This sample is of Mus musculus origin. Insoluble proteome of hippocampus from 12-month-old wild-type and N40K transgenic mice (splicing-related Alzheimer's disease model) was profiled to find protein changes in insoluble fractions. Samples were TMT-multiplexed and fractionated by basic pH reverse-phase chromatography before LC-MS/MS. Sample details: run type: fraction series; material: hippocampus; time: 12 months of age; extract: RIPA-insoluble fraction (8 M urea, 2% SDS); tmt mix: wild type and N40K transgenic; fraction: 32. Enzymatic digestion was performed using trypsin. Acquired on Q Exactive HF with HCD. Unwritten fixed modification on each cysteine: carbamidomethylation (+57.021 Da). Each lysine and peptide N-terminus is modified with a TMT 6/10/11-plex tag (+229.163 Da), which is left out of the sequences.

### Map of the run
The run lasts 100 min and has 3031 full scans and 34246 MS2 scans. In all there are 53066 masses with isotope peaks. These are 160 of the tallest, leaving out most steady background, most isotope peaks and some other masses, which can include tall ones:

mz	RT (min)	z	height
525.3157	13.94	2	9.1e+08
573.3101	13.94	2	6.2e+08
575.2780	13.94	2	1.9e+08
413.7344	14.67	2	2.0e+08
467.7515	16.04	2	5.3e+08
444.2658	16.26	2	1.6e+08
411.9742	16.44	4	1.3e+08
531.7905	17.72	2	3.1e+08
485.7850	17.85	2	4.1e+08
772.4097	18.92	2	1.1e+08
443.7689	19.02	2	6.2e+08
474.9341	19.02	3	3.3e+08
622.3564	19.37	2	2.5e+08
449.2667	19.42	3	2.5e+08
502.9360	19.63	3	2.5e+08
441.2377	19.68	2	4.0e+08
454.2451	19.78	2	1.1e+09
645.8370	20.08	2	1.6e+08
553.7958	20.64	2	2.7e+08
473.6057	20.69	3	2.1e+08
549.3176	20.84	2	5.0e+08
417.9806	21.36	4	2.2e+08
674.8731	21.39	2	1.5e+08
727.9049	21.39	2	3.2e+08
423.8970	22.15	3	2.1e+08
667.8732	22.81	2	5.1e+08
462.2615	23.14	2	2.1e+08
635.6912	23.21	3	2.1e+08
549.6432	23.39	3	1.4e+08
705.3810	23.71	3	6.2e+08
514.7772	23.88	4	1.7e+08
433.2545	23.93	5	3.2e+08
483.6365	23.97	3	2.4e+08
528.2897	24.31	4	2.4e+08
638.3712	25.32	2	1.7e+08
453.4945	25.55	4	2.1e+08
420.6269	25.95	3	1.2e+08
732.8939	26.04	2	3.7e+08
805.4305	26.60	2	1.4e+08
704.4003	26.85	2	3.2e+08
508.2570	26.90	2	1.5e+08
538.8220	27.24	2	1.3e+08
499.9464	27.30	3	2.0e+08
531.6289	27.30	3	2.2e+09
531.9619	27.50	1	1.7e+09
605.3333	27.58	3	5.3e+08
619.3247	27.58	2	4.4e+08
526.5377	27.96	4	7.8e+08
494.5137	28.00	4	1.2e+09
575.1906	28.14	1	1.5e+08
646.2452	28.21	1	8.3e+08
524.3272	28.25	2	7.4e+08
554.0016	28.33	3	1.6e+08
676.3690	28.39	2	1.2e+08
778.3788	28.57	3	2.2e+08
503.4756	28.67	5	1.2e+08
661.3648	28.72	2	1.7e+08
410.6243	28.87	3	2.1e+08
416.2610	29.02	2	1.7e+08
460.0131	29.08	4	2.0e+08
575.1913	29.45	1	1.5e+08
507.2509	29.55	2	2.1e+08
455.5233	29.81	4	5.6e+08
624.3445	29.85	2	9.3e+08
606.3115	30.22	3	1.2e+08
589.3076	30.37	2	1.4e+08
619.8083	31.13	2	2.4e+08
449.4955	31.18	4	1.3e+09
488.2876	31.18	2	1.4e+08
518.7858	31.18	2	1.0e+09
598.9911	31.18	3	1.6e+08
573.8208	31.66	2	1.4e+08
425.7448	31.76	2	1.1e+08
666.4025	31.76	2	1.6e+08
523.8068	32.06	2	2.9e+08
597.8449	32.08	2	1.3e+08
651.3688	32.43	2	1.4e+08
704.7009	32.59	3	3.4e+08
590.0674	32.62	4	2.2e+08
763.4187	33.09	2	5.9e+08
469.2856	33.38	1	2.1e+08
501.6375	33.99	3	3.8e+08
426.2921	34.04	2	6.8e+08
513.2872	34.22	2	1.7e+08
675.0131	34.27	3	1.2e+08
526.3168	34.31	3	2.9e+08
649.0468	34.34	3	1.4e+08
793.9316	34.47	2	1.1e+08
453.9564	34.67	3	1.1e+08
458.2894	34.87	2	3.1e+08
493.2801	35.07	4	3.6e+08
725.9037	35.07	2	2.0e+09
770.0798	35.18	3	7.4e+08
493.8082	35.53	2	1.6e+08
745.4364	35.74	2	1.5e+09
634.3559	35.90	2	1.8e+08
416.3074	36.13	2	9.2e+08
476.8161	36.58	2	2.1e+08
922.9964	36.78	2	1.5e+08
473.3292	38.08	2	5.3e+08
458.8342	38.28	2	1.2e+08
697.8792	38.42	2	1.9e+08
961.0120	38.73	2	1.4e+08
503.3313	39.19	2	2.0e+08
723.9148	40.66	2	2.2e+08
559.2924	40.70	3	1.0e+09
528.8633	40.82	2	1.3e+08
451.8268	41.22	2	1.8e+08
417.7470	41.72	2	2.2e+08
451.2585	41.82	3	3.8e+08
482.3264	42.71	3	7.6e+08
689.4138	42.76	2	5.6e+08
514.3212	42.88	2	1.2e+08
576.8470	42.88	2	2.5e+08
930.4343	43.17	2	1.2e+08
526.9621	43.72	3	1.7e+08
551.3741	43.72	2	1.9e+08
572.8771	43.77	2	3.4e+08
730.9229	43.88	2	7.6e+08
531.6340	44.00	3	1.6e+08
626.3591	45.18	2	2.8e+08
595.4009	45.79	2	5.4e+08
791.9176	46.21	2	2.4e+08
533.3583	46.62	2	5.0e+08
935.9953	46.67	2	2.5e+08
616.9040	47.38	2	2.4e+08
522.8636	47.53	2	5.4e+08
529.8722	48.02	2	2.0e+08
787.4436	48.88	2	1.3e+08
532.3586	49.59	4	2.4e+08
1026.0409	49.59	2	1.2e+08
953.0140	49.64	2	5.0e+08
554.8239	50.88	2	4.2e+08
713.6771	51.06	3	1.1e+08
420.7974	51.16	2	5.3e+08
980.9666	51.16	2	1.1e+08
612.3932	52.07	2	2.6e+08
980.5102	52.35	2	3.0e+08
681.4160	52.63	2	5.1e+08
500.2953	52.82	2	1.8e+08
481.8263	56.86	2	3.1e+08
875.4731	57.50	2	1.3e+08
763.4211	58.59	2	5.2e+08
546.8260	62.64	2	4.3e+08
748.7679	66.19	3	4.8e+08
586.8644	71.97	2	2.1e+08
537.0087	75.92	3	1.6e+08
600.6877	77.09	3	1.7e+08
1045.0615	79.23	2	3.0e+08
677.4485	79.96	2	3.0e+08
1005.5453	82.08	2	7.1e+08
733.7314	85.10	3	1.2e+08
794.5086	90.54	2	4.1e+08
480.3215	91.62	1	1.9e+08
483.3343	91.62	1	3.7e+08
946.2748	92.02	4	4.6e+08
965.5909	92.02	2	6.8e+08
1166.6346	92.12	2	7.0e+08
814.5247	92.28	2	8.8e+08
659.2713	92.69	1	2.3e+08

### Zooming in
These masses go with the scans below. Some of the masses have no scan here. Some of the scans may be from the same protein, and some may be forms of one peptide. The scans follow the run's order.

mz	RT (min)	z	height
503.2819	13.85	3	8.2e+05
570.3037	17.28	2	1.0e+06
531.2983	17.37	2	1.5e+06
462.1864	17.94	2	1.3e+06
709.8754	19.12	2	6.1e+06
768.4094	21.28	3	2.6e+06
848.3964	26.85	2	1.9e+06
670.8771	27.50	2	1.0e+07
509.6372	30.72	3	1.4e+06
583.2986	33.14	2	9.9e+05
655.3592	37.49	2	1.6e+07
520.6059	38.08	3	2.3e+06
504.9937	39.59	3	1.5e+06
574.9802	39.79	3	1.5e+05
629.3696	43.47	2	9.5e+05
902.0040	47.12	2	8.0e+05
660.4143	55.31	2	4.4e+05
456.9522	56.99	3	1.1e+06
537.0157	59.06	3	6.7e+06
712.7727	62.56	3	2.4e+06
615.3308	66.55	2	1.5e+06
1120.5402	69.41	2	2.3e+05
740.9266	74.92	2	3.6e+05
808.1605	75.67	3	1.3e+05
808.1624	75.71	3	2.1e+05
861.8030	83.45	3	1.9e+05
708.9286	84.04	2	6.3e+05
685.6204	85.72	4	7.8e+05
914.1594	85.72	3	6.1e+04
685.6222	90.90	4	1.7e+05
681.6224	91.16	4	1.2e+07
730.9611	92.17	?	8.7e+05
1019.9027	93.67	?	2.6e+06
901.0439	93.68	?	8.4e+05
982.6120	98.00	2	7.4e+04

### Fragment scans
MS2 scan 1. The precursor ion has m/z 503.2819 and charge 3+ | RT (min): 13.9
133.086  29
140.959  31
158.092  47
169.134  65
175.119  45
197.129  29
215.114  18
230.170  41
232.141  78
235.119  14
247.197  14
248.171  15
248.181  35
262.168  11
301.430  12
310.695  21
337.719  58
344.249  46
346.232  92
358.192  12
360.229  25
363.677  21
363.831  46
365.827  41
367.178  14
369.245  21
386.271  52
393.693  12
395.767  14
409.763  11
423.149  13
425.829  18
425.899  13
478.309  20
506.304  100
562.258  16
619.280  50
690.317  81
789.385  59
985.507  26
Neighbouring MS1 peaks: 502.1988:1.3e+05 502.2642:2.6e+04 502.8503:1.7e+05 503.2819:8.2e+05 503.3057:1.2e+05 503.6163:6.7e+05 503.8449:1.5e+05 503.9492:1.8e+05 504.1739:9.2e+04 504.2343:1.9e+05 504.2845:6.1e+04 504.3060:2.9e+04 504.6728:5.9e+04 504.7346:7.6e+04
Putative peptide: RHPVVAGGSGEGR
Probability: 99%
Fragment assignments: y1 (175.119), y2 (232.141), y6 (562.258), y7 (619.280), y8 (690.317), y9 (789.385), y11 (985.507), b1 (386.271), b2²⁺ (262.168), b3²⁺ (310.695), b4²⁺ (360.229), b5²⁺ (409.763), y1-NH3 (158.092), y2-NH3 (215.114), b2-NH3 (506.304), int(PV-CO) (169.134), int(PV) (197.129), int(HP) (235.119), cleaved tag (230.170)

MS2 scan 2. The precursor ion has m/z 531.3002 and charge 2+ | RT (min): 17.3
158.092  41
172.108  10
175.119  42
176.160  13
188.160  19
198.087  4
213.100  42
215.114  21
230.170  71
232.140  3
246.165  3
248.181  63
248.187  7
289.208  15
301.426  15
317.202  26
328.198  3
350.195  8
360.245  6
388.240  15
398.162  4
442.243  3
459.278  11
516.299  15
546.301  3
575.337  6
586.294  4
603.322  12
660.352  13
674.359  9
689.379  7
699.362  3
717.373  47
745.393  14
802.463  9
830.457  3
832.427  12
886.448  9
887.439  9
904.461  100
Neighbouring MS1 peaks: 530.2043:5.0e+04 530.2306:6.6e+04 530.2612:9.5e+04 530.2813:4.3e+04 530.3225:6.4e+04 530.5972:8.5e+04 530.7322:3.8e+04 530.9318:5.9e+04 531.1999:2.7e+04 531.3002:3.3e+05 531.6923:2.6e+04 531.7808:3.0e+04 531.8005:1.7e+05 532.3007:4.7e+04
Putative peptide: SAAGSGGLGR
Probability: 99%
Fragment assignments: y1 (175.119), y2 (232.140), y6 (546.301), y8 (674.359), y9 (745.393), b1 (317.202), b2 (388.240), b3 (459.278), b4 (516.299), b6 (660.352), b7 (717.373), b8 (830.457), y1-NH3 (158.092), y2-NH3 (215.114), y3-NH3 (328.198), y5-NH3 (442.243), y7-NH3 (586.294), b7-H2O (699.362), a1 (289.208), a2 (360.245), a7 (689.379), a8 (802.463), cleaved tag (230.170)

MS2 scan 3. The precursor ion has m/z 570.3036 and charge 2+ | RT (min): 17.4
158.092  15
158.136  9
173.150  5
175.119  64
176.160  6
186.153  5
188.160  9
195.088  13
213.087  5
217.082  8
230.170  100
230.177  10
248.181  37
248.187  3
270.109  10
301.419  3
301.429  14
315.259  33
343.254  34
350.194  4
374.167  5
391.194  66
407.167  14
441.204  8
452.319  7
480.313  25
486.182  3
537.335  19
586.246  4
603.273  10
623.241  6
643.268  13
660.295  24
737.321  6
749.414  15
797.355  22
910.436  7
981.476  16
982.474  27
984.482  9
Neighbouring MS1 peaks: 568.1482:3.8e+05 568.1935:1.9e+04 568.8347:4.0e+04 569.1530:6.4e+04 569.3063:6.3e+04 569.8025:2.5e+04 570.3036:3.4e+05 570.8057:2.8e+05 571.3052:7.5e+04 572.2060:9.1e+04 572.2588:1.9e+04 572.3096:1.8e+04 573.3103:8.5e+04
Putative peptide: LHGPDSER
Probability: 99%
Fragment assignments: y1 (175.119), y3 (391.194), y5 (603.273), y6 (660.295), y7 (797.355), b1 (343.254), b2 (480.313), b3 (537.335), b5 (749.414), y1-NH3 (158.092), y3-NH3 (374.167), y5-NH3 (586.246), y6-NH3 (643.268), a1 (315.259), a2 (452.319), int(HG) (195.088), int(PD) (213.087), int(SE) (217.082), int(GPD) (270.109), int(HGPD) (407.167), cleaved tag (230.170)

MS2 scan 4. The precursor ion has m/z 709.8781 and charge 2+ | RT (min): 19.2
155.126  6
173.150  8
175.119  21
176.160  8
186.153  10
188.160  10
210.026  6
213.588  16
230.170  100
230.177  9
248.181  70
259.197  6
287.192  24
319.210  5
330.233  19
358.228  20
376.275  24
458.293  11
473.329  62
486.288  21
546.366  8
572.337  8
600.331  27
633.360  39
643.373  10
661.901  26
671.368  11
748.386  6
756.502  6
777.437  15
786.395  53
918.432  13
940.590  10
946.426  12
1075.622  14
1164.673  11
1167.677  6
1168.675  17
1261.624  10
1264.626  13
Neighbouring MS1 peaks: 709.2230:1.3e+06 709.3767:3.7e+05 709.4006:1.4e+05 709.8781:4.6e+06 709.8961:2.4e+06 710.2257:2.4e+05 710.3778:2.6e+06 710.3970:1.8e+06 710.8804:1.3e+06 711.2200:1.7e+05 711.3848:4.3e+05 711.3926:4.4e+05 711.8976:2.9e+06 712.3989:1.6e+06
Putative peptide: GAQNADCPK
Probability: 99%
Fragment assignments: y1 (376.275), y2 (473.329), y3 (633.360), y4 (748.386), b1 (287.192), b2 (358.228), b3 (486.288), b4 (600.331), b5 (671.368), b6 (786.395), b7 (946.426), a1 (259.197), a2 (330.233), a3 (458.293), a4 (572.337), a5 (643.373), a7 (918.432), cleaved tag (230.170)

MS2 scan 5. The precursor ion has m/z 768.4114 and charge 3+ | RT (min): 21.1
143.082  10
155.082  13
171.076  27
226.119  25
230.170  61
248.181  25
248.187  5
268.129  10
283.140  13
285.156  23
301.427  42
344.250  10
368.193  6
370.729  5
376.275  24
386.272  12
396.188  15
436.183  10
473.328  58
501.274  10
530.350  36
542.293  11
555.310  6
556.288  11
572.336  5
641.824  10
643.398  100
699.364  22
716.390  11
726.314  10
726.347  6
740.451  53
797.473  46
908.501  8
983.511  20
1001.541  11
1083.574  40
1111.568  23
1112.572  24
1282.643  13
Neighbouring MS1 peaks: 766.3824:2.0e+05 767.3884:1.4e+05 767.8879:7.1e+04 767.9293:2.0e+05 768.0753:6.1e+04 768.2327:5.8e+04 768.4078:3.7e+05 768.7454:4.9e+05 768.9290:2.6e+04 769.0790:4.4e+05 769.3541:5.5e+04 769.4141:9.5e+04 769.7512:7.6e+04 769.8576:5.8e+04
Putative peptide: RGESGPP[+15.9949]GQP[+15.9949]GPQGPP[+15.9949]GPK
Probability: 65%
Fragment assignments: y1 (376.275), y2 (473.328), y3 (530.350), y4 (643.398), y5 (740.451), y5²⁺ (370.729), y6 (797.473), b1 (386.272), b3 (572.336), b5 (716.390), b8 (983.511), b9 (1111.568), b9²⁺ (556.288), y7-NH3 (908.501), b3-NH3 (555.310), b5-NH3 (699.364), a9 (1083.574), int(P[+15.9949]G-CO) (143.082), int(GP) (155.082), int(P[+15.9949]G) (171.076), int(PQ) (226.119), int(GPP[+15.9949]) (268.129), int(GPQ) (283.140), int(PP[+15.9949]GQ) (396.188), cleaved tag (230.170), b9 M+1 (1112.572)

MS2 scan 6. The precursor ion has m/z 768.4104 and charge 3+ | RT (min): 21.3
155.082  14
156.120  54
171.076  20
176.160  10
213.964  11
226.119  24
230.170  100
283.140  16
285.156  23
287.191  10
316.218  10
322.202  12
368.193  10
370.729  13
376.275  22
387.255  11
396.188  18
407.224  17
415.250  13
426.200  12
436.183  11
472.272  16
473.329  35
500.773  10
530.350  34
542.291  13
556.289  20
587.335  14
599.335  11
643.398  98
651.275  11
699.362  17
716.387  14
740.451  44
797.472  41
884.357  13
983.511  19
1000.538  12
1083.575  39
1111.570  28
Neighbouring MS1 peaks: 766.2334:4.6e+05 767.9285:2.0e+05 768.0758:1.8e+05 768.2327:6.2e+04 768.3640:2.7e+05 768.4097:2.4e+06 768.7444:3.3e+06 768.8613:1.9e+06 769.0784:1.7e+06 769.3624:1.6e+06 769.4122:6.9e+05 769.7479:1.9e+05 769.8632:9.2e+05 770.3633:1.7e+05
Putative peptide: RGESGPP[+15.9949]GQP[+15.9949]GPQGPP[+15.9949]GPK
Probability: 70%
Fragment assignments: y1 (376.275), y2 (473.329), y3 (530.350), y4 (643.398), y4²⁺ (322.202), y5 (740.451), y5²⁺ (370.729), y6 (797.472), b5 (716.387), b6²⁺ (407.224), b8 (983.511), b9 (1111.570), b9²⁺ (556.289), b5-NH3 (699.362), a9 (1083.575), int(GP) (155.082), int(P[+15.9949]G) (171.076), int(PQ) (226.119), int(GPQ) (283.140), int(PP[+15.9949]GQ) (396.188), cleaved tag (230.170)

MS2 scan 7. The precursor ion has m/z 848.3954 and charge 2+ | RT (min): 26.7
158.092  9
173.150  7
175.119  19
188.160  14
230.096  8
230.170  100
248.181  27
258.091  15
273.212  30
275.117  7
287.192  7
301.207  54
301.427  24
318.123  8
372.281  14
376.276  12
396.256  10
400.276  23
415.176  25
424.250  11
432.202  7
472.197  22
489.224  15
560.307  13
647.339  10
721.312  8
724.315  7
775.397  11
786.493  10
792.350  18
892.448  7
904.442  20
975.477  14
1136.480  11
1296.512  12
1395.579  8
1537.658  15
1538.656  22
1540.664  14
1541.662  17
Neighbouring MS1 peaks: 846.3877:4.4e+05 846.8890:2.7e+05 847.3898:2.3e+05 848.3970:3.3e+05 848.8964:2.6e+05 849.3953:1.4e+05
Putative peptide: AVCSQEAMTGPCR
Probability: 99%
Fragment assignments: y1 (175.119), y3 (432.202), y4 (489.224), y6 (721.312), y7 (792.350), y10 (1136.480), y11 (1296.512), y12 (1395.579), b1 (301.207), b2 (400.276), b3 (560.307), b4 (647.339), b5 (775.397), b6 (904.442), b7 (975.477), y1-NH3 (158.092), y2-NH3 (318.123), y3-NH3 (415.176), y4-NH3 (472.197), a1 (273.212), a2 (372.281), int(PC-CO) (230.096), int(PC) (258.091), cleaved tag (230.170)

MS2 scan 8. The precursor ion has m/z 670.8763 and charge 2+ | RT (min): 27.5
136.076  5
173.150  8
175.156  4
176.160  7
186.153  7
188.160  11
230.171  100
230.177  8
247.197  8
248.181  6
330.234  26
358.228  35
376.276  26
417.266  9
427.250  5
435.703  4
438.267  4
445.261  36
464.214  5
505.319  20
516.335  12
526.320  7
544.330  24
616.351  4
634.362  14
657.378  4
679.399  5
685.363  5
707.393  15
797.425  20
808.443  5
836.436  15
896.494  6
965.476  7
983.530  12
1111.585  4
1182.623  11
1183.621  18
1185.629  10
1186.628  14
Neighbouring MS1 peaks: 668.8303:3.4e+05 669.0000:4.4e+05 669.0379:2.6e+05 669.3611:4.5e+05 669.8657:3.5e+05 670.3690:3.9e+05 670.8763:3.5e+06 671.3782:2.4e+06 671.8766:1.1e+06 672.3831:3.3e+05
Putative peptide: QSVYEEK
Probability: 99%
Fragment assignments: y1 (376.276), y2 (505.319), y3 (634.362), y4 (797.425), y5 (896.494), y6 (983.530), b1 (358.228), b2 (445.261), b3 (544.330), b4 (707.393), b5 (836.436), b6 (965.476), y3-H2O (616.351), b2-H2O (427.250), b3-H2O (526.320), a1 (330.234), a2 (417.266), a3 (516.335), a4 (679.399), a5 (808.443), immonium Y (136.076), cleaved tag (230.171)

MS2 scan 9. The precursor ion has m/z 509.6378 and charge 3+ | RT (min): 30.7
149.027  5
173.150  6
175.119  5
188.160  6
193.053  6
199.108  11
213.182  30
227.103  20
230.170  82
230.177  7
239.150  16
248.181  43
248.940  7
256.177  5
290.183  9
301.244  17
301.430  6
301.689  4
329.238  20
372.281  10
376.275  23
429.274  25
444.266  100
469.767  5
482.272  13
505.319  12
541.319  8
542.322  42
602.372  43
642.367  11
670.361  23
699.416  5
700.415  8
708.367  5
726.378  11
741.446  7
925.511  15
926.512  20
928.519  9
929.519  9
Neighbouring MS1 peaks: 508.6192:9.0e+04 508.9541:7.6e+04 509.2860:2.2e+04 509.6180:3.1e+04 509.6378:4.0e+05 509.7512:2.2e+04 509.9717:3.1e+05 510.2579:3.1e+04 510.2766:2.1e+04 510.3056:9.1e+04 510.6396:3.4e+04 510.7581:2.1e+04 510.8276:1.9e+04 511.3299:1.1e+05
Putative peptide: VDPEVRPEK
Probability: 98%
Fragment assignments: y1 (376.275), y2 (505.319), y3 (602.372), y3²⁺ (301.689), y5²⁺ (429.274), y7²⁺ (542.322), b1 (329.238), b2 (444.266), b3 (541.319), b4 (670.361), y4-NH3 (741.446), a1 (301.244), a4 (642.367), int(PE-CO) (199.108), int(PE) (227.103), int(VR) (256.177), int(PEVR) (482.272), int(PEVRPE) (708.367), cleaved tag (230.170)

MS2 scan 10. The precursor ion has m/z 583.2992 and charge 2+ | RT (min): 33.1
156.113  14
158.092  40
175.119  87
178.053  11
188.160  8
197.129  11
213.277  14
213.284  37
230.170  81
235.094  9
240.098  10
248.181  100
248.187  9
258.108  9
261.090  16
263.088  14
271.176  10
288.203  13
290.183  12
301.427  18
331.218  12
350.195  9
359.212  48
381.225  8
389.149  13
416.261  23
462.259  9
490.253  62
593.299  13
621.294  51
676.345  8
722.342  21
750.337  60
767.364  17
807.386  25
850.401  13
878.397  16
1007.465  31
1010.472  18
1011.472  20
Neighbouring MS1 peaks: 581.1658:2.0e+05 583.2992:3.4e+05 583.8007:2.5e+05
Putative peptide: EMMEQIR
Probability: 99%
Fragment assignments: y1 (175.119), y2 (288.203), y3 (416.261), y5 (676.345), y6 (807.386), b1 (359.212), b2 (490.253), b3 (621.294), b4 (750.337), b5 (878.397), y1-NH3 (158.092), y2-NH3 (271.176), a1 (331.218), a2 (462.259), a3 (593.299), a4 (722.342), a5 (850.401), int(MM-CO) (235.094), int(EQ-H2O) (240.098), int(EQ) (258.108), int(ME) (261.090), int(MM) (263.088), int(MEQ) (389.149), cleaved tag (230.170)

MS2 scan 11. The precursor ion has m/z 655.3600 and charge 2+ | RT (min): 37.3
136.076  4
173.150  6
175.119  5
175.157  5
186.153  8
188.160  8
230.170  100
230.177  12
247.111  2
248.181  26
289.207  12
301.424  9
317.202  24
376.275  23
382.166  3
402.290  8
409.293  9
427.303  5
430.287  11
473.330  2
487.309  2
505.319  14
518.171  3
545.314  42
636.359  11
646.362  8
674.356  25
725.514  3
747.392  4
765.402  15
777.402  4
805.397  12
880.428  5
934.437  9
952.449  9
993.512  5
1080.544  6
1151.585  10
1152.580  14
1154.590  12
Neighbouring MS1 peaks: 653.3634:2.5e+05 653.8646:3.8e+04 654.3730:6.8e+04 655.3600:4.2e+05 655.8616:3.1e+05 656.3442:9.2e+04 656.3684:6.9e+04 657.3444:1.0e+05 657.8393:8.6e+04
Putative peptide: SLDEMEK
Probability: 99%
Fragment assignments: y1 (376.275), y2 (505.319), y3 (636.359), y4 (765.402), y5 (880.428), y6 (993.512), b1 (317.202), b2 (430.287), b3 (545.314), b4 (674.356), b5 (805.397), b6 (934.437), y2-H2O (487.309), y4-H2O (747.392), a1 (289.207), a2 (402.290), a4 (646.362), a5 (777.402), cleaved tag (230.170)

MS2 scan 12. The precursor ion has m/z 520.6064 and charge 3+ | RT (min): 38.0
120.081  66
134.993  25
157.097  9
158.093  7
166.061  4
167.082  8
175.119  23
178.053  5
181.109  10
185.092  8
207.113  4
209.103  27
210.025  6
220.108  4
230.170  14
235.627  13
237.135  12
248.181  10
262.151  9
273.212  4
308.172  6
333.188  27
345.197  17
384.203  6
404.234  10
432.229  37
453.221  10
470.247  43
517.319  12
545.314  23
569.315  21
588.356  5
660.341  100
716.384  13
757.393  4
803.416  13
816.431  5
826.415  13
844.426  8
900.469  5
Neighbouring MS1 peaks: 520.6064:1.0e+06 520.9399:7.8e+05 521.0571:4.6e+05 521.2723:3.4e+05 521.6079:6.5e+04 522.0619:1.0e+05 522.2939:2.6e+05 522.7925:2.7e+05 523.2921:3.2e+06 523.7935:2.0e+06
Putative peptide: DSLDPSFVHASR
Probability: 99%
Fragment assignments: y1 (175.119), y2 (262.151), y3 (333.188), y4 (470.247), y4²⁺ (235.627), y5 (569.315), y6 (716.384), y7 (803.416), y8 (900.469), b1 (345.197), b2 (432.229), b3 (545.314), b4 (660.341), b5 (757.393), b6 (844.426), y1-NH3 (158.093), y4-NH3 (453.221), b6-H2O (826.415), a2 (404.234), a3 (517.319), a6 (816.431), int(PS-CO) (157.097), int(PS-H2O) (167.082), int(HA-CO) (181.109), int(PS) (185.092), int(HA) (209.103), int(VH) (237.135), int(VHA) (308.172), int(FVH) (384.203), immonium F (120.081), cleaved tag (230.170)

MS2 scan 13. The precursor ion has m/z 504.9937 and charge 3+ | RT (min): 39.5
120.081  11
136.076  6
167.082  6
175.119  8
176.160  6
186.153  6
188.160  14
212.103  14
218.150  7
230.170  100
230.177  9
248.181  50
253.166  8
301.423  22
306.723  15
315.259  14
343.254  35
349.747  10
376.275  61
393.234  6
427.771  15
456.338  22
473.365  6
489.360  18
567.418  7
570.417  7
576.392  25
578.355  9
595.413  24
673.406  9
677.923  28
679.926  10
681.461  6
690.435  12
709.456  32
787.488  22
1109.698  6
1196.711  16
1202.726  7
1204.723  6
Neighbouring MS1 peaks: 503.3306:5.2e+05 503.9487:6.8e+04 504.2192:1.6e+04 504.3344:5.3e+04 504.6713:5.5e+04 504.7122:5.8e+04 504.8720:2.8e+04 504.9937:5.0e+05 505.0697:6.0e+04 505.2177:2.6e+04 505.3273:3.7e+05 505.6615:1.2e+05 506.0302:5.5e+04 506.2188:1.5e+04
Putative peptide: LIRNPNSLK
Probability: 99%
Fragment assignments: y1 (376.275), y2 (489.360), y3 (576.392), y4 (690.435), y5 (787.488), b1 (343.254), b2 (456.338), b3²⁺ (306.723), y4-NH3 (673.406), b3-NH3 (595.413), b4-NH3 (709.456), a1 (315.259), int(NP) (212.103), cleaved tag (230.170)

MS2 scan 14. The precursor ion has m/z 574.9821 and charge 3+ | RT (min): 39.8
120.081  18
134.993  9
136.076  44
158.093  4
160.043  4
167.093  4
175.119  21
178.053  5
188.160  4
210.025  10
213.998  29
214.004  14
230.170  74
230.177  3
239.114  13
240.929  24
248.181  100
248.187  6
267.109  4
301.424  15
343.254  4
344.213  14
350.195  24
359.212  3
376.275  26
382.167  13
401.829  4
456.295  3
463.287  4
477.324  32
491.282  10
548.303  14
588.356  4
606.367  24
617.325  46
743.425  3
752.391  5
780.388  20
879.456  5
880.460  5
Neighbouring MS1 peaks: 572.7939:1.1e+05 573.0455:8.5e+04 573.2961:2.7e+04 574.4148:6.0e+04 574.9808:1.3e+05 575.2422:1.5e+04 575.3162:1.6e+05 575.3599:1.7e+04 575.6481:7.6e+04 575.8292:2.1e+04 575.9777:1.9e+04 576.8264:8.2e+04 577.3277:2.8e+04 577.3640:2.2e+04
Putative peptide: NFGS[-18.0106]YVTHETK
Probability: 90%
Fragment assignments: y1 (376.275), y2 (477.324), y3 (606.367), y4 (743.425), b1 (344.213), b2 (491.282), b3 (548.303), b4 (617.325), b5 (780.388), b6 (879.456), y3-H2O (588.356), a2 (463.287), a5 (752.391), immonium F (120.081), immonium Y (136.076), cleaved tag (230.170)

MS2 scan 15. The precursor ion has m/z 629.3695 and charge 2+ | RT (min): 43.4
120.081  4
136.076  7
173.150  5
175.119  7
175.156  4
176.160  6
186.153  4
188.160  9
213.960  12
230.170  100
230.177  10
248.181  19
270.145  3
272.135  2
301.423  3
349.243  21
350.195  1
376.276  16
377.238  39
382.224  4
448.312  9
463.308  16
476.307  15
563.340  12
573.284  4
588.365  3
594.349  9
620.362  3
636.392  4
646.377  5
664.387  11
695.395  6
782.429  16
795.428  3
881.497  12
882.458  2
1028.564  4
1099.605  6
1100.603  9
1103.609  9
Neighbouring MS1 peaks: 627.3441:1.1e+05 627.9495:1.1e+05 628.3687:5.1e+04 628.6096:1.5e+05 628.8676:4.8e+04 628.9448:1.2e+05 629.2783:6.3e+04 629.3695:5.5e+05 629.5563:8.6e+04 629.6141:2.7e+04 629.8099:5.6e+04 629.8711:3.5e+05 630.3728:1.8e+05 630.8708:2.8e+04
Putative peptide: FVSTMSK
Probability: 99%
Fragment assignments: y1 (376.276), y2 (463.308), y3 (594.349), y4 (695.395), y5 (782.429), y6 (881.497), b1 (377.238), b2 (476.307), b3 (563.340), b4 (664.387), b5 (795.428), b6 (882.458), b4-H2O (646.377), a1 (349.243), a2 (448.312), a4 (636.392), precursor-H2O²⁺ (620.362), immonium F (120.081), cleaved tag (230.170)

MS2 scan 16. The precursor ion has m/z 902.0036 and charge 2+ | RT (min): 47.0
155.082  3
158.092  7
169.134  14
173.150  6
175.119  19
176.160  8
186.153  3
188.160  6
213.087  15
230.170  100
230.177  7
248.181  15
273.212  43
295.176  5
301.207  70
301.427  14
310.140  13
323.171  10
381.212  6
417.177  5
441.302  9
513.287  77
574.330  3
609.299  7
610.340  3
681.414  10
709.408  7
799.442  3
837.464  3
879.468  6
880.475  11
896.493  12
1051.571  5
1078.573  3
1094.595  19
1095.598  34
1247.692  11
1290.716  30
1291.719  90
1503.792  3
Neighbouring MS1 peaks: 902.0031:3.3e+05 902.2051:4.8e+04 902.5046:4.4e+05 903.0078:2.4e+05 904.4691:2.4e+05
Putative peptide: APDPVPTPGPASAQLR
Probability: 99%
Fragment assignments: y1 (175.119), y5 (574.330), y8 (799.442), y9 (896.493), y11 (1094.595), y13 (1290.716), b1 (301.207), b3 (513.287), b4 (610.340), b5 (709.408), y1-NH3 (158.092), y9-NH3 (879.468), a1 (273.212), a5 (681.414), int(PG) (155.082), int(PD) (213.087), int(PDP) (310.140), int(PGPA) (323.171), cleaved tag (230.170)

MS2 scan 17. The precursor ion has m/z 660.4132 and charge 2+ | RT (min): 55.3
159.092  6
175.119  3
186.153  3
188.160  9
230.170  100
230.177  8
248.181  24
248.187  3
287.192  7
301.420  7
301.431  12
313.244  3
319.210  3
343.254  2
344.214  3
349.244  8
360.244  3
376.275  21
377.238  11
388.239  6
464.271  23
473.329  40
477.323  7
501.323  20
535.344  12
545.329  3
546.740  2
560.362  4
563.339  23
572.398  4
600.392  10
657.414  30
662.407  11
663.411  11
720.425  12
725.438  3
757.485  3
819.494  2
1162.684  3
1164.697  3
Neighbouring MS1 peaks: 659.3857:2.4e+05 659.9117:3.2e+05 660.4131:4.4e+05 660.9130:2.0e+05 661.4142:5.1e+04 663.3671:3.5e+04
Putative peptide: GTLVGWTK
Probability: 90%
Fragment assignments: y1 (376.275), y2 (477.323), y4 (720.425), y5 (819.494), b1 (287.192), b2 (388.239), b3 (501.323), b4 (600.392), b5 (657.414), a2 (360.244), a3 (473.329), a4 (572.398), immonium W (159.092), cleaved tag (230.170)

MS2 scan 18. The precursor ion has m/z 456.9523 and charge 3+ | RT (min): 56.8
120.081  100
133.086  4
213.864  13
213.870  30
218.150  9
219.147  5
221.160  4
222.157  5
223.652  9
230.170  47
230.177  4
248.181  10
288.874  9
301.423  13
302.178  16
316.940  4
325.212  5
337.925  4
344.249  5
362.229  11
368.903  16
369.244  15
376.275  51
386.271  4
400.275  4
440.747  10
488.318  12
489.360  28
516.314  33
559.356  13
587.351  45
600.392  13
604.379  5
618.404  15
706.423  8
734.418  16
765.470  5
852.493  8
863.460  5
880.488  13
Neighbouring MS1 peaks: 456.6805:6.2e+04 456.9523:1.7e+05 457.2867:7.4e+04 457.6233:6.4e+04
Putative peptide: RFAFELK
Probability: 99%
Fragment assignments: y1 (376.275), y2 (489.360), y3 (618.404), y4 (765.470), b1 (386.271), b3 (604.379), b5 (880.488), b5²⁺ (440.747), y3-H2O (600.392), b2-NH3 (516.314), b3-NH3 (587.351), b4-NH3 (734.418), b5-NH3 (863.460), a5 (852.493), immonium F (120.081), cleaved tag (230.170)

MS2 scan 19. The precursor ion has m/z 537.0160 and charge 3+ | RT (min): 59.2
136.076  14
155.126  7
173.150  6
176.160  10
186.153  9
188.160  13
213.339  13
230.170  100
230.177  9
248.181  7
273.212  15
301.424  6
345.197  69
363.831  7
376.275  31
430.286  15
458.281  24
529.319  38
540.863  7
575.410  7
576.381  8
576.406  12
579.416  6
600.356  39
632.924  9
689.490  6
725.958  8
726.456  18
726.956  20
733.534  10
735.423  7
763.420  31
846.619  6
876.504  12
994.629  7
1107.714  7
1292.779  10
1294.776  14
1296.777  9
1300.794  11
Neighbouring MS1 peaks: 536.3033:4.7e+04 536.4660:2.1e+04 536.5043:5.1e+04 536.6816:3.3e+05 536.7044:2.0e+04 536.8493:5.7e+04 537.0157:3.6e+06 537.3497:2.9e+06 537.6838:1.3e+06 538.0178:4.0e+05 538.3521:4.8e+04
Putative peptide: DIAAYIKK
Probability: 99%
Fragment assignments: y1 (376.275), y2 (733.534), y3 (846.619), y5²⁺ (540.863), y6²⁺ (576.381), y7²⁺ (632.924), b1 (345.197), b2 (458.281), b3 (529.319), b4 (600.356), b5 (763.420), b6 (876.504), a2 (430.286), a5 (735.423), immonium Y (136.076), cleaved tag (230.170)

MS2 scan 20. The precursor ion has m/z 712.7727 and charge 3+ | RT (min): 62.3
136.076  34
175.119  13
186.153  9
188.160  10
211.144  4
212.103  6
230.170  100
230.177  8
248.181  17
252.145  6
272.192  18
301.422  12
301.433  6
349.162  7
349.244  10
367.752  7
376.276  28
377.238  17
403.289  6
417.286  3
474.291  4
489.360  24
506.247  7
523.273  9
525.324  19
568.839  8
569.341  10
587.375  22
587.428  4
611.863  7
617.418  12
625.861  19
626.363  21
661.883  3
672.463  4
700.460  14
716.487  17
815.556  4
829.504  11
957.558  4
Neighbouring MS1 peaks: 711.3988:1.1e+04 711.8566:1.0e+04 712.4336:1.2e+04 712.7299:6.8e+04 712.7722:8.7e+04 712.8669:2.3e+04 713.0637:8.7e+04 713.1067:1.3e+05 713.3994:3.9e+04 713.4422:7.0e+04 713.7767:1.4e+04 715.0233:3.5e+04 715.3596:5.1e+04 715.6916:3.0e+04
Putative peptide: KFVTDSNAVVQLK
Probability: 99%
Fragment assignments: y1 (376.276), y2 (489.360), y3 (617.418), y4 (716.487), y5 (815.556), b1 (587.428), b2²⁺ (367.752), b3²⁺ (417.286), b5²⁺ (525.324), b6²⁺ (568.839), b7²⁺ (625.861), cleaved tag (230.170), b6²⁺ M+1 (569.341), b7²⁺ M+1 (626.363)

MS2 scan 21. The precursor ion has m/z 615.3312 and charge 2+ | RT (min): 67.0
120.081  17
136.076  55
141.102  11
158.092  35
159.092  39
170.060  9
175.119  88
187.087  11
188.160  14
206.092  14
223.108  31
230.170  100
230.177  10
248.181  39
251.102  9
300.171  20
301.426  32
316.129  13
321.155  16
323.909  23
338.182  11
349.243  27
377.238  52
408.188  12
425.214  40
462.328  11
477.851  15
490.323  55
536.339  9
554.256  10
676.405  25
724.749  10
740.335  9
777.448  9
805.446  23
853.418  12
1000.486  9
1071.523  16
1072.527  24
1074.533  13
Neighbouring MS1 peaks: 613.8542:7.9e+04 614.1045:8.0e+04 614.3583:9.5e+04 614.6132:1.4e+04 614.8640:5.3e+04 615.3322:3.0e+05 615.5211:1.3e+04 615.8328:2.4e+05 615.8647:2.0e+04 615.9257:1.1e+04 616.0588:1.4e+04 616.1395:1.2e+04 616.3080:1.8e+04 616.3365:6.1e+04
Putative peptide: FLWESYR
Probability: 99%
Fragment assignments: y1 (175.119), y2 (338.182), y3 (425.214), y4 (554.256), y5 (740.335), y6 (853.418), b1 (377.238), b2 (490.323), b3 (676.405), b4 (805.446), y1-NH3 (158.092), y2-NH3 (321.155), y3-NH3 (408.188), a1 (349.243), a2 (462.328), a4 (777.448), int(SY-CO) (223.108), int(SY) (251.102), int(LW) (300.171), int(WE) (316.129), immonium F (120.081), immonium Y (136.076), immonium W (159.092), cleaved tag (230.170)

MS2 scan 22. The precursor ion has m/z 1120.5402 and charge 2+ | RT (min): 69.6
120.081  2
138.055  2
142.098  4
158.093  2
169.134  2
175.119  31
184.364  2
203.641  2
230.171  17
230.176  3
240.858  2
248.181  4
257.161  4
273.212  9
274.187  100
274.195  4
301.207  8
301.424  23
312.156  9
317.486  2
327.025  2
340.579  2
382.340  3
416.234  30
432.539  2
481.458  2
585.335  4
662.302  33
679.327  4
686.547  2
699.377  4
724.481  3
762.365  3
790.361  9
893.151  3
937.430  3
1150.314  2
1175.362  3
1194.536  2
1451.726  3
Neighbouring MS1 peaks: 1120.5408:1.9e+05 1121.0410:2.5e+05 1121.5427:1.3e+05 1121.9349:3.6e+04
Putative peptide: ADMDQFTSSISENPVDVR
Probability: 99%
Fragment assignments: y1 (175.119), y2 (274.187), y5 (585.335), y6 (699.377), b1 (301.207), b2 (416.234), b4 (662.302), b5 (790.361), b6 (937.430), y1-NH3 (158.093), y2-NH3 (257.161), b9-H2O (1194.536), a1 (273.212), a5 (762.365), int(PVD) (312.156), immonium F (120.081), cleaved tag (230.171)

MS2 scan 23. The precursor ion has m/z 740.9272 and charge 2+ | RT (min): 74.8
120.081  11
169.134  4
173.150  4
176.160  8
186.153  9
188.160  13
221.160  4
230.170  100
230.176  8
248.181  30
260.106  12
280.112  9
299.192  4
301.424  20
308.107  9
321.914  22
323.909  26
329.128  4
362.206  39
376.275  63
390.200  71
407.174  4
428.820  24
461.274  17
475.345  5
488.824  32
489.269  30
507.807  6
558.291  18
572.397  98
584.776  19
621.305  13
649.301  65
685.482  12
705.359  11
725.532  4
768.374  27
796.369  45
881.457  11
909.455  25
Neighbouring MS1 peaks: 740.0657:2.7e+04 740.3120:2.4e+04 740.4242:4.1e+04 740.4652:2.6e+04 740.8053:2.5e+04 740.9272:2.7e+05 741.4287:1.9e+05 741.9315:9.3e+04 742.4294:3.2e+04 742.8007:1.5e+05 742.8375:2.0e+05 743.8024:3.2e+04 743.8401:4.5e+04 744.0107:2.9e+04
Putative peptide: CVCFLPVK
Probability: 99%
Fragment assignments: y1 (376.275), y2 (475.345), y3 (572.397), y4 (685.482), b1 (390.200), b2 (489.269), b3 (649.301), b4 (796.369), b5 (909.455), a1 (362.206), a2 (461.274), a3 (621.305), a4 (768.374), a5 (881.457), int(VC) (260.106), int(CF-CO) (280.112), int(CF) (308.107), int(VCF) (407.174), immonium F (120.081), cleaved tag (230.170)

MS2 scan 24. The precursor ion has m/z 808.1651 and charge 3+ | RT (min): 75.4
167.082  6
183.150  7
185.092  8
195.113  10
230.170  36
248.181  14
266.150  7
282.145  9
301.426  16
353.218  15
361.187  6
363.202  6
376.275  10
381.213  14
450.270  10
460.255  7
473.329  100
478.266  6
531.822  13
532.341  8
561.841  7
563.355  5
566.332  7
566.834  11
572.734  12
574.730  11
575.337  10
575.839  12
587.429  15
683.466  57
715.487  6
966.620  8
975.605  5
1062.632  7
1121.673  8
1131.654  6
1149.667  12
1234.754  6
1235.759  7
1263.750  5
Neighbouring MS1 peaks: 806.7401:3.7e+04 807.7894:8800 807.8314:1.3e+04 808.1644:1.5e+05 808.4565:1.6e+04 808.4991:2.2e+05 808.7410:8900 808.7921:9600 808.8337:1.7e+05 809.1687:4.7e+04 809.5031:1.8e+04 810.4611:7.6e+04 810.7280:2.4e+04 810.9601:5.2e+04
Putative peptide: KAGPYSSLPPPSVPLPK
Probability: 99%
Fragment assignments: y1 (376.275), y2 (473.329), y4 (683.466), y7 (966.620), y8²⁺ (532.341), b1 (587.429), b3 (715.487), b5 (975.605), b6 (1062.632), b6²⁺ (531.822), b7 (1149.667), b7²⁺ (575.337), b7-H2O (1131.654), b7-H2O²⁺ (566.332), a7 (1121.673), int(PS-H2O) (167.082), int(PS) (185.092), int(PP) (195.113), int(PPS) (282.145), int(PPSV) (381.213), int(PPPSV) (478.266), cleaved tag (230.170), b7²⁺ M+1 (575.839)

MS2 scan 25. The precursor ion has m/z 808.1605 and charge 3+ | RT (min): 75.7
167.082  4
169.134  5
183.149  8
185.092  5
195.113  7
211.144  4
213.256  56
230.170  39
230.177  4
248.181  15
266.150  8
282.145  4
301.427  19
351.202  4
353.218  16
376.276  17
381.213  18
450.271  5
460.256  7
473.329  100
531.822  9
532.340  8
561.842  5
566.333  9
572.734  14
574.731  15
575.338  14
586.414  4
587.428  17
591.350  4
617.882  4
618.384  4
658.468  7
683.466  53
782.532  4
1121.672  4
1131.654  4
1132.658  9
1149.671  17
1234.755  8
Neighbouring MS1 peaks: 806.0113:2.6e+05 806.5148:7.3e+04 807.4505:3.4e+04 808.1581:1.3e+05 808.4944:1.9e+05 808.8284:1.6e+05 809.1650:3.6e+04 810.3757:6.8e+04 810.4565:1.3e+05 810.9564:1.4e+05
Same precursor as scan 24 and at about the same time. Recurring here: scan 24's b1, b6²⁺, b7, b7²⁺, y1, y2, y4 and y8²⁺.
Putative peptide: KAGPYSSLPPPSVPLPK
Probability: 99%
Fragment assignments: y1 (376.276), y2 (473.329), y3 (586.414), y4 (683.466), y5 (782.532), y8²⁺ (532.340), b1 (587.428), b2 (658.468), b6²⁺ (531.822), b7 (1149.671), b7²⁺ (575.338), b7-H2O (1131.654), b7-H2O²⁺ (566.333), a7 (1121.672), int(PS-H2O) (167.082), int(LP-CO) (183.149), int(PS) (185.092), int(PP) (195.113), int(LP) (211.144), int(PPS) (282.145), int(PPSV) (381.213), int(PPSVPL) (591.350), cleaved tag (230.170)

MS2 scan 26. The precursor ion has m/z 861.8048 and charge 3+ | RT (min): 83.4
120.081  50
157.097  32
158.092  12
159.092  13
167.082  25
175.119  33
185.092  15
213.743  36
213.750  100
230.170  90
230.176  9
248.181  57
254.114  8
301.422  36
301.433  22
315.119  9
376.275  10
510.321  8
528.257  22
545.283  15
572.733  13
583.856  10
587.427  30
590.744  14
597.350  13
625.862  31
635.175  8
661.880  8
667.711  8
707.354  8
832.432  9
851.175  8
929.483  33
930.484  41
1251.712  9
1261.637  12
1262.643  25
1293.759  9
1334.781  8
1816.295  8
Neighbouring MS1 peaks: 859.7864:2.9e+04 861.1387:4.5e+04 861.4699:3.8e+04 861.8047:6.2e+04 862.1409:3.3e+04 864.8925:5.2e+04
Putative peptide: KTPSSSFGAPSFPSSLPSWR at M+2
Probability: 90%
Fragment assignments: y1 (175.119), y4 (545.283), y7 (832.432), y8 (929.483), b1 (587.427), b7²⁺ (597.350), b8²⁺ (625.862), y1-NH3 (158.092), y4-NH3 (528.257), immonium F (120.081), immonium W (159.092), cleaved tag (230.170), y8 M+1 (930.484)

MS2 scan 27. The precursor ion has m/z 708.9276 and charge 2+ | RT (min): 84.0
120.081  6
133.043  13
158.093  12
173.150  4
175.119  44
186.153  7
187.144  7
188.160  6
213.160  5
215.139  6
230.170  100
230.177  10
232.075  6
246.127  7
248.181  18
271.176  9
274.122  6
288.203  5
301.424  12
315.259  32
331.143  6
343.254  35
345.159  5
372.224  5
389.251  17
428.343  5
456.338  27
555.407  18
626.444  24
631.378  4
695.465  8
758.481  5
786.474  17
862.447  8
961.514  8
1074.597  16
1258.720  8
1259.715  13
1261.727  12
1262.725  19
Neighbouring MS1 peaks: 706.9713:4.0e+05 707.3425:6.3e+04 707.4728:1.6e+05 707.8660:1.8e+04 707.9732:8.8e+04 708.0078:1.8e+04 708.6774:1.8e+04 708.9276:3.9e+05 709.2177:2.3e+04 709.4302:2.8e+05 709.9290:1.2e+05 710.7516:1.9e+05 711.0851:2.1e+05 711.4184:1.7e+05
Putative peptide: IIVACIETLR
Probability: 99%
Fragment assignments: y1 (175.119), y2 (288.203), y3 (389.251), y5 (631.378), y7 (862.447), y8 (961.514), y9 (1074.597), b1 (343.254), b2 (456.338), b3 (555.407), b4 (626.444), b5 (786.474), y1-NH3 (158.093), y2-NH3 (271.176), y3-NH3 (372.224), a1 (315.259), a2 (428.343), a5 (758.481), int(TL-CO) (187.144), int(IV) (213.160), int(TL) (215.139), int(AC) (232.075), int(CI-CO) (246.127), int(CI) (274.122), int(VAC) (331.143), int(ACI) (345.159), immonium C(cam) (133.043), cleaved tag (230.170)

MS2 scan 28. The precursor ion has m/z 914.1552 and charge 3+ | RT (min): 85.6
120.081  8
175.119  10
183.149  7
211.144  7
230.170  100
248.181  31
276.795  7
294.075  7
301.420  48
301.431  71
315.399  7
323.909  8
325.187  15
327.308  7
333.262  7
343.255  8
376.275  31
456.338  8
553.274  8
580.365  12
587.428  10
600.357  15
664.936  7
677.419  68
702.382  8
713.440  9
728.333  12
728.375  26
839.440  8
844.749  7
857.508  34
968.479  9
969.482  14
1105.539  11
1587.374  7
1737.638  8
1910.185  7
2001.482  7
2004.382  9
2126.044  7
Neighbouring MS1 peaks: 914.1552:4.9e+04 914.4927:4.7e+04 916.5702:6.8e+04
Putative peptide: VVCNHEHYIPLNLPM[+15.9949]PFGK at M+1
Probability: 55%
Next best: VVCNHEHYIPLN[+0.9840]LPM[+15.9949]PFGK (prob. 10%); VVCNHEHYIPLNLP[+15.9949]MPFGK at M+1 (prob. 10%); VVCNHEHYIP[+15.9949]LNLPMPFGK at M+1 (prob. 10%)
Fragment assignments, taking the likeliest candidate: y1 (376.275), y3 (580.365), y4 (677.419), b4 (702.382), b5 (839.440), b6 (968.479), b7 (1105.539), b7²⁺ (553.274), y6-CH4SO (857.508), int(PLN) (325.187), immonium F (120.081), cleaved tag (230.170), b6 M+1 (969.482)

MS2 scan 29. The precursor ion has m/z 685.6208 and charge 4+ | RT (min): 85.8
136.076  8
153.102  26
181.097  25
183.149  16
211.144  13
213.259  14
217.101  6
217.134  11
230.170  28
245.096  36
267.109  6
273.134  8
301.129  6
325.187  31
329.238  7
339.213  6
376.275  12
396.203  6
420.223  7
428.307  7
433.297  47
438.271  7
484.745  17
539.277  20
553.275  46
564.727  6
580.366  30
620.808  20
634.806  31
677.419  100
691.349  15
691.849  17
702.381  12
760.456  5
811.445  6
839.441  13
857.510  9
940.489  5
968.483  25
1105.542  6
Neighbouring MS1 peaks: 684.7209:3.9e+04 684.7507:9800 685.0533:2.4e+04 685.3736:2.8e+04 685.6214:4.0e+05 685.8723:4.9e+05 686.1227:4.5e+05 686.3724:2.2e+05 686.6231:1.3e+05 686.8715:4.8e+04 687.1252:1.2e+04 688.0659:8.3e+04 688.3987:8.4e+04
Putative peptide: VVCNHEHYIPLNLPM[+15.9949]PFGK
Probability: 99%
Fragment assignments: y1 (376.275), y2 (433.297), y3 (580.366), y4 (677.419), y4²⁺ (339.213), b1 (329.238), b2 (428.307), b4 (702.381), b5 (839.441), b5²⁺ (420.223), b6 (968.483), b6²⁺ (484.745), b7 (1105.542), b7²⁺ (553.275), b8²⁺ (634.806), b9²⁺ (691.349), y5-CH4SO (760.456), y6-CH4SO (857.510), a5 (811.445), a6 (940.489), int(IP-CO) (183.149), int(IP) (211.144), int(PM[+15.9949]-CO) (217.101), int(PM[+15.9949]) (245.096), int(HE) (267.109), int(HY-CO) (273.134), int(HY) (301.129), int(PLN) (325.187), int(IPLN) (438.271), immonium Y (136.076), cleaved tag (230.170), b9²⁺ M+1 (691.849)

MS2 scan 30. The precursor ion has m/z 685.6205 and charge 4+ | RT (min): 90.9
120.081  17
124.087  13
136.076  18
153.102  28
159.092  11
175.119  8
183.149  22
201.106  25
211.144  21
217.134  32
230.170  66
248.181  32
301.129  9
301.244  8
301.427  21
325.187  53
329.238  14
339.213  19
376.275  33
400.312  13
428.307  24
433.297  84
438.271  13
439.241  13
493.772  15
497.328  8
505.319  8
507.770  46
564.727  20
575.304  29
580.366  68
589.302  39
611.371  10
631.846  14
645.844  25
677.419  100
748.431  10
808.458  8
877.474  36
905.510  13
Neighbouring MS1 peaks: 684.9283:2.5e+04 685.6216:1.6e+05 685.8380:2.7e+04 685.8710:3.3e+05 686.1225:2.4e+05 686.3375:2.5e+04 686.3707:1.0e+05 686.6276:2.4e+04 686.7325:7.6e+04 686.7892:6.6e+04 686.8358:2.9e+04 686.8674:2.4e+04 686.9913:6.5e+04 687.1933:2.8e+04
Putative peptide: VVCNHEHYIPLNLPM[+15.9949]PFGK
Probability: 35%
Next best: VVCNH[+15.9949]EHYIPLNLPMPFGK (prob. 20%); VVCNHEH[+15.9949]YIPLNLPMPFGK (prob. 20%); VVCNHEHYIP[+15.9949]LNLPMPFGK (prob. 10%)
Fragment assignments, taking the likeliest candidate: y1 (376.275), y2 (433.297), y3 (580.366), y4 (677.419), y4²⁺ (339.213), b1 (329.238), b2 (428.307), a1 (301.244), a2 (400.312), int(PLN) (325.187), int(IPLN) (438.271), immonium F (120.081), immonium Y (136.076), cleaved tag (230.170)

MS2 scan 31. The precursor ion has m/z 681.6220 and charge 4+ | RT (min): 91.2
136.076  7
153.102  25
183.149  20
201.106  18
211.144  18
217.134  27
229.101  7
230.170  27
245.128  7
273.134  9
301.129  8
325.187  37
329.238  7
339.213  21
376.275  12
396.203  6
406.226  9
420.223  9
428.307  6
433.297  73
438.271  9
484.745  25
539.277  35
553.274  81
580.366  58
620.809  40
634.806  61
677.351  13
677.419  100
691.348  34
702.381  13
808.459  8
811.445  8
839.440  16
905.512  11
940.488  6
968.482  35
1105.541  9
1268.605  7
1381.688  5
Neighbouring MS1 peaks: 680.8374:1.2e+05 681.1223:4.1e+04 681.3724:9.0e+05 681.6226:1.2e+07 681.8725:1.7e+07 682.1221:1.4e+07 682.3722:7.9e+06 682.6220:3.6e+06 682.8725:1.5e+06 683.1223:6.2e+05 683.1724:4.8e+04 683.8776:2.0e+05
Relative to scan 29, this peptide measures about 16.00 Da lighter. The peaks in common include that scan's b7²⁺, b8²⁺, b9²⁺, y1, y2, y3, y4 and y4²⁺.
Putative peptide: VVCNHEHYIPLNLPMPFGK
Probability: 99%
Fragment assignments: y1 (376.275), y2 (433.297), y3 (580.366), y4 (677.419), y4²⁺ (339.213), y5 (808.459), y6 (905.512), b1 (329.238), b2 (428.307), b4 (702.381), b5 (839.440), b5²⁺ (420.223), b6 (968.482), b6²⁺ (484.745), b7 (1105.541), b7²⁺ (553.274), b8 (1268.605), b8²⁺ (634.806), b9 (1381.688), b9²⁺ (691.348), a5 (811.445), a6 (940.488), int(IP-CO) (183.149), int(PM-CO) (201.106), int(IP) (211.144), int(PF-CO) (217.134), int(PM) (229.101), int(PF) (245.128), int(HY-CO) (273.134), int(HY) (301.129), int(PLN) (325.187), int(IPLN) (438.271), immonium Y (136.076), cleaved tag (230.170)

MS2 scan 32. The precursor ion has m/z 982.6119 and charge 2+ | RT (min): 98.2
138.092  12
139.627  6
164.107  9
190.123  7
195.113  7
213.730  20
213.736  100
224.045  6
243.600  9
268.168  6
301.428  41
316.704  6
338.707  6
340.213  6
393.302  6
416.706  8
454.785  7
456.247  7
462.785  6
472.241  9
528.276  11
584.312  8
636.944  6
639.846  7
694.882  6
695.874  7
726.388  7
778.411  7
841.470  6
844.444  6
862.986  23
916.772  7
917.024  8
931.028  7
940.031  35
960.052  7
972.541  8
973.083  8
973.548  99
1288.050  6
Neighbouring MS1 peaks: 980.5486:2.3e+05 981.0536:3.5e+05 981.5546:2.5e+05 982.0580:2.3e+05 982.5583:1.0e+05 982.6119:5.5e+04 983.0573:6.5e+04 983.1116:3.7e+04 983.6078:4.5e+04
Putative peptide: unassigned

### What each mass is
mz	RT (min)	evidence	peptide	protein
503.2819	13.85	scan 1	RHPVVAGGSGEGR	Larp1
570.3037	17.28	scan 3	LHGPDSER	Pacsin3
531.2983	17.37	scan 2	SAAGSGGLGR	-
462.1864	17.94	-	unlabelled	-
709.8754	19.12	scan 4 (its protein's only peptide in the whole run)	GAQNADCPK	Asrgl1 (rests on one peptide)
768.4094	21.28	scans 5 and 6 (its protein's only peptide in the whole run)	RGESGPP[+15.9949]GQP[+15.9949]GPQGPP[+15.9949]GPK (uncertain)	Col25a1, if the peptide is right (rests on one peptide)
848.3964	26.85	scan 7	AVCSQEAMTGPCR	Cdebp
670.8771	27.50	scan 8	QSVYEEK	Eif3a
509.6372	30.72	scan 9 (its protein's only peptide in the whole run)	VDPEVRPEK	Zc3h3 (rests on one peptide)
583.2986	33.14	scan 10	EMMEQIR	Myo9a
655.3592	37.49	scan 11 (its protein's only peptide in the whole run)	SLDEMEK	Sfpq (rests on one peptide)
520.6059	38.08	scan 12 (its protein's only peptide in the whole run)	DSLDPSFVHASR	Khdrbs2 (rests on one peptide)
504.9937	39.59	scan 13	LIRNPNSLK	Epha4
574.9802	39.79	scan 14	NFGS[-18.0106]YVTHETK	Dynll2 (or a close relative)
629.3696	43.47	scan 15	FVSTMSK	Pick1
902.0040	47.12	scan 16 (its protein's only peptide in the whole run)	APDPVPTPGPASAQLR	Fads1 (rests on one peptide)
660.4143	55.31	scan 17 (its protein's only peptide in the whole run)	GTLVGWTK	Hkdc1 (rests on one peptide)
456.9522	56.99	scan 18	RFAFELK	Dock9
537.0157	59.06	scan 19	DIAAYIKK	Dynll2
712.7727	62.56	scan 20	KFVTDSNAVVQLK	Ckap5
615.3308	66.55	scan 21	FLWESYR	Eif3a
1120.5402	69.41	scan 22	ADMDQFTSSISENPVDVR	Cdebp
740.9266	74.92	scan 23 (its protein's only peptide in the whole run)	CVCFLPVK	Tmem38a (rests on one peptide)
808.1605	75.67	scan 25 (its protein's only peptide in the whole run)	KAGPYSSLPPPSVPLPK	EG331392 protein (B2RQA0) (rests on one peptide)
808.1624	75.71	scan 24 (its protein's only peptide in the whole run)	KAGPYSSLPPPSVPLPK	EG331392 protein (B2RQA0) (rests on one peptide)
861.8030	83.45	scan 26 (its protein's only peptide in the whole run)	KTPSSSFGAPSFPSSLPSWR at M+2	Zc3h3 (rests on one peptide)
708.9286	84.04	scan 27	IIVACIETLR	Ckap5
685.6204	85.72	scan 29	VVCNHEHYIPLNLPM[+15.9949]PFGK	Dock9
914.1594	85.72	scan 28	VVCNHEHYIPLNLPM[+15.9949]PFGK at M+1 (modification uncertain)	Dock9
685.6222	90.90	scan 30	VVCNHEHYIPLNLPM[+15.9949]PFGK (site uncertain)	Dock9
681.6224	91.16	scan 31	VVCNHEHYIPLNLPMPFGK	Dock9
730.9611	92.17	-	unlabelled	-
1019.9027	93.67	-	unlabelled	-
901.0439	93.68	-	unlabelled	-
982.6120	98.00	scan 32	unlabelled	-

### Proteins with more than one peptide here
- Scans 7 and 22: 2 peptides of Amyloid beta precursor like protein 2 (Cdebp, Q61482). These scans cover residues 308-320 and 570-587 of its 763 residues.
- Scans 8 and 21: 2 peptides of Eukaryotic translation initiation factor 3 subunit A (Eif3a, P23116). These scans cover residues 152-158 and 769-775 of its 1344 residues.
- Scans 9 and 26: 2 peptides of Zinc finger CCCH domain-containing protein 3 (Zc3h3, Q8CHP0). These scans cover residues 352-360 and 541-560 of its 950 residues.
- Scans 14 and 19: 2 peptides of Dynein light chain 2, cytoplasmic (Dynll2, Q9D0M5). These scans cover residues 37-44 and 61-71 of its 89 residues. 1 of the peptides could also come from a close relative.
- Scans 18, 28, 29, 30 and 31: 2 peptides of Dedicator of cytokinesis protein 9 (Dock9, Q8BIK4). These scans cover residues 257-263 and 1080-1098 of its 2055 residues.
- Scans 20 and 27: 2 peptides of Cytoskeleton-associated protein 5 (Ckap5, A2AGT5). These scans cover residues 55-67 and 140-149 of its 2032 residues.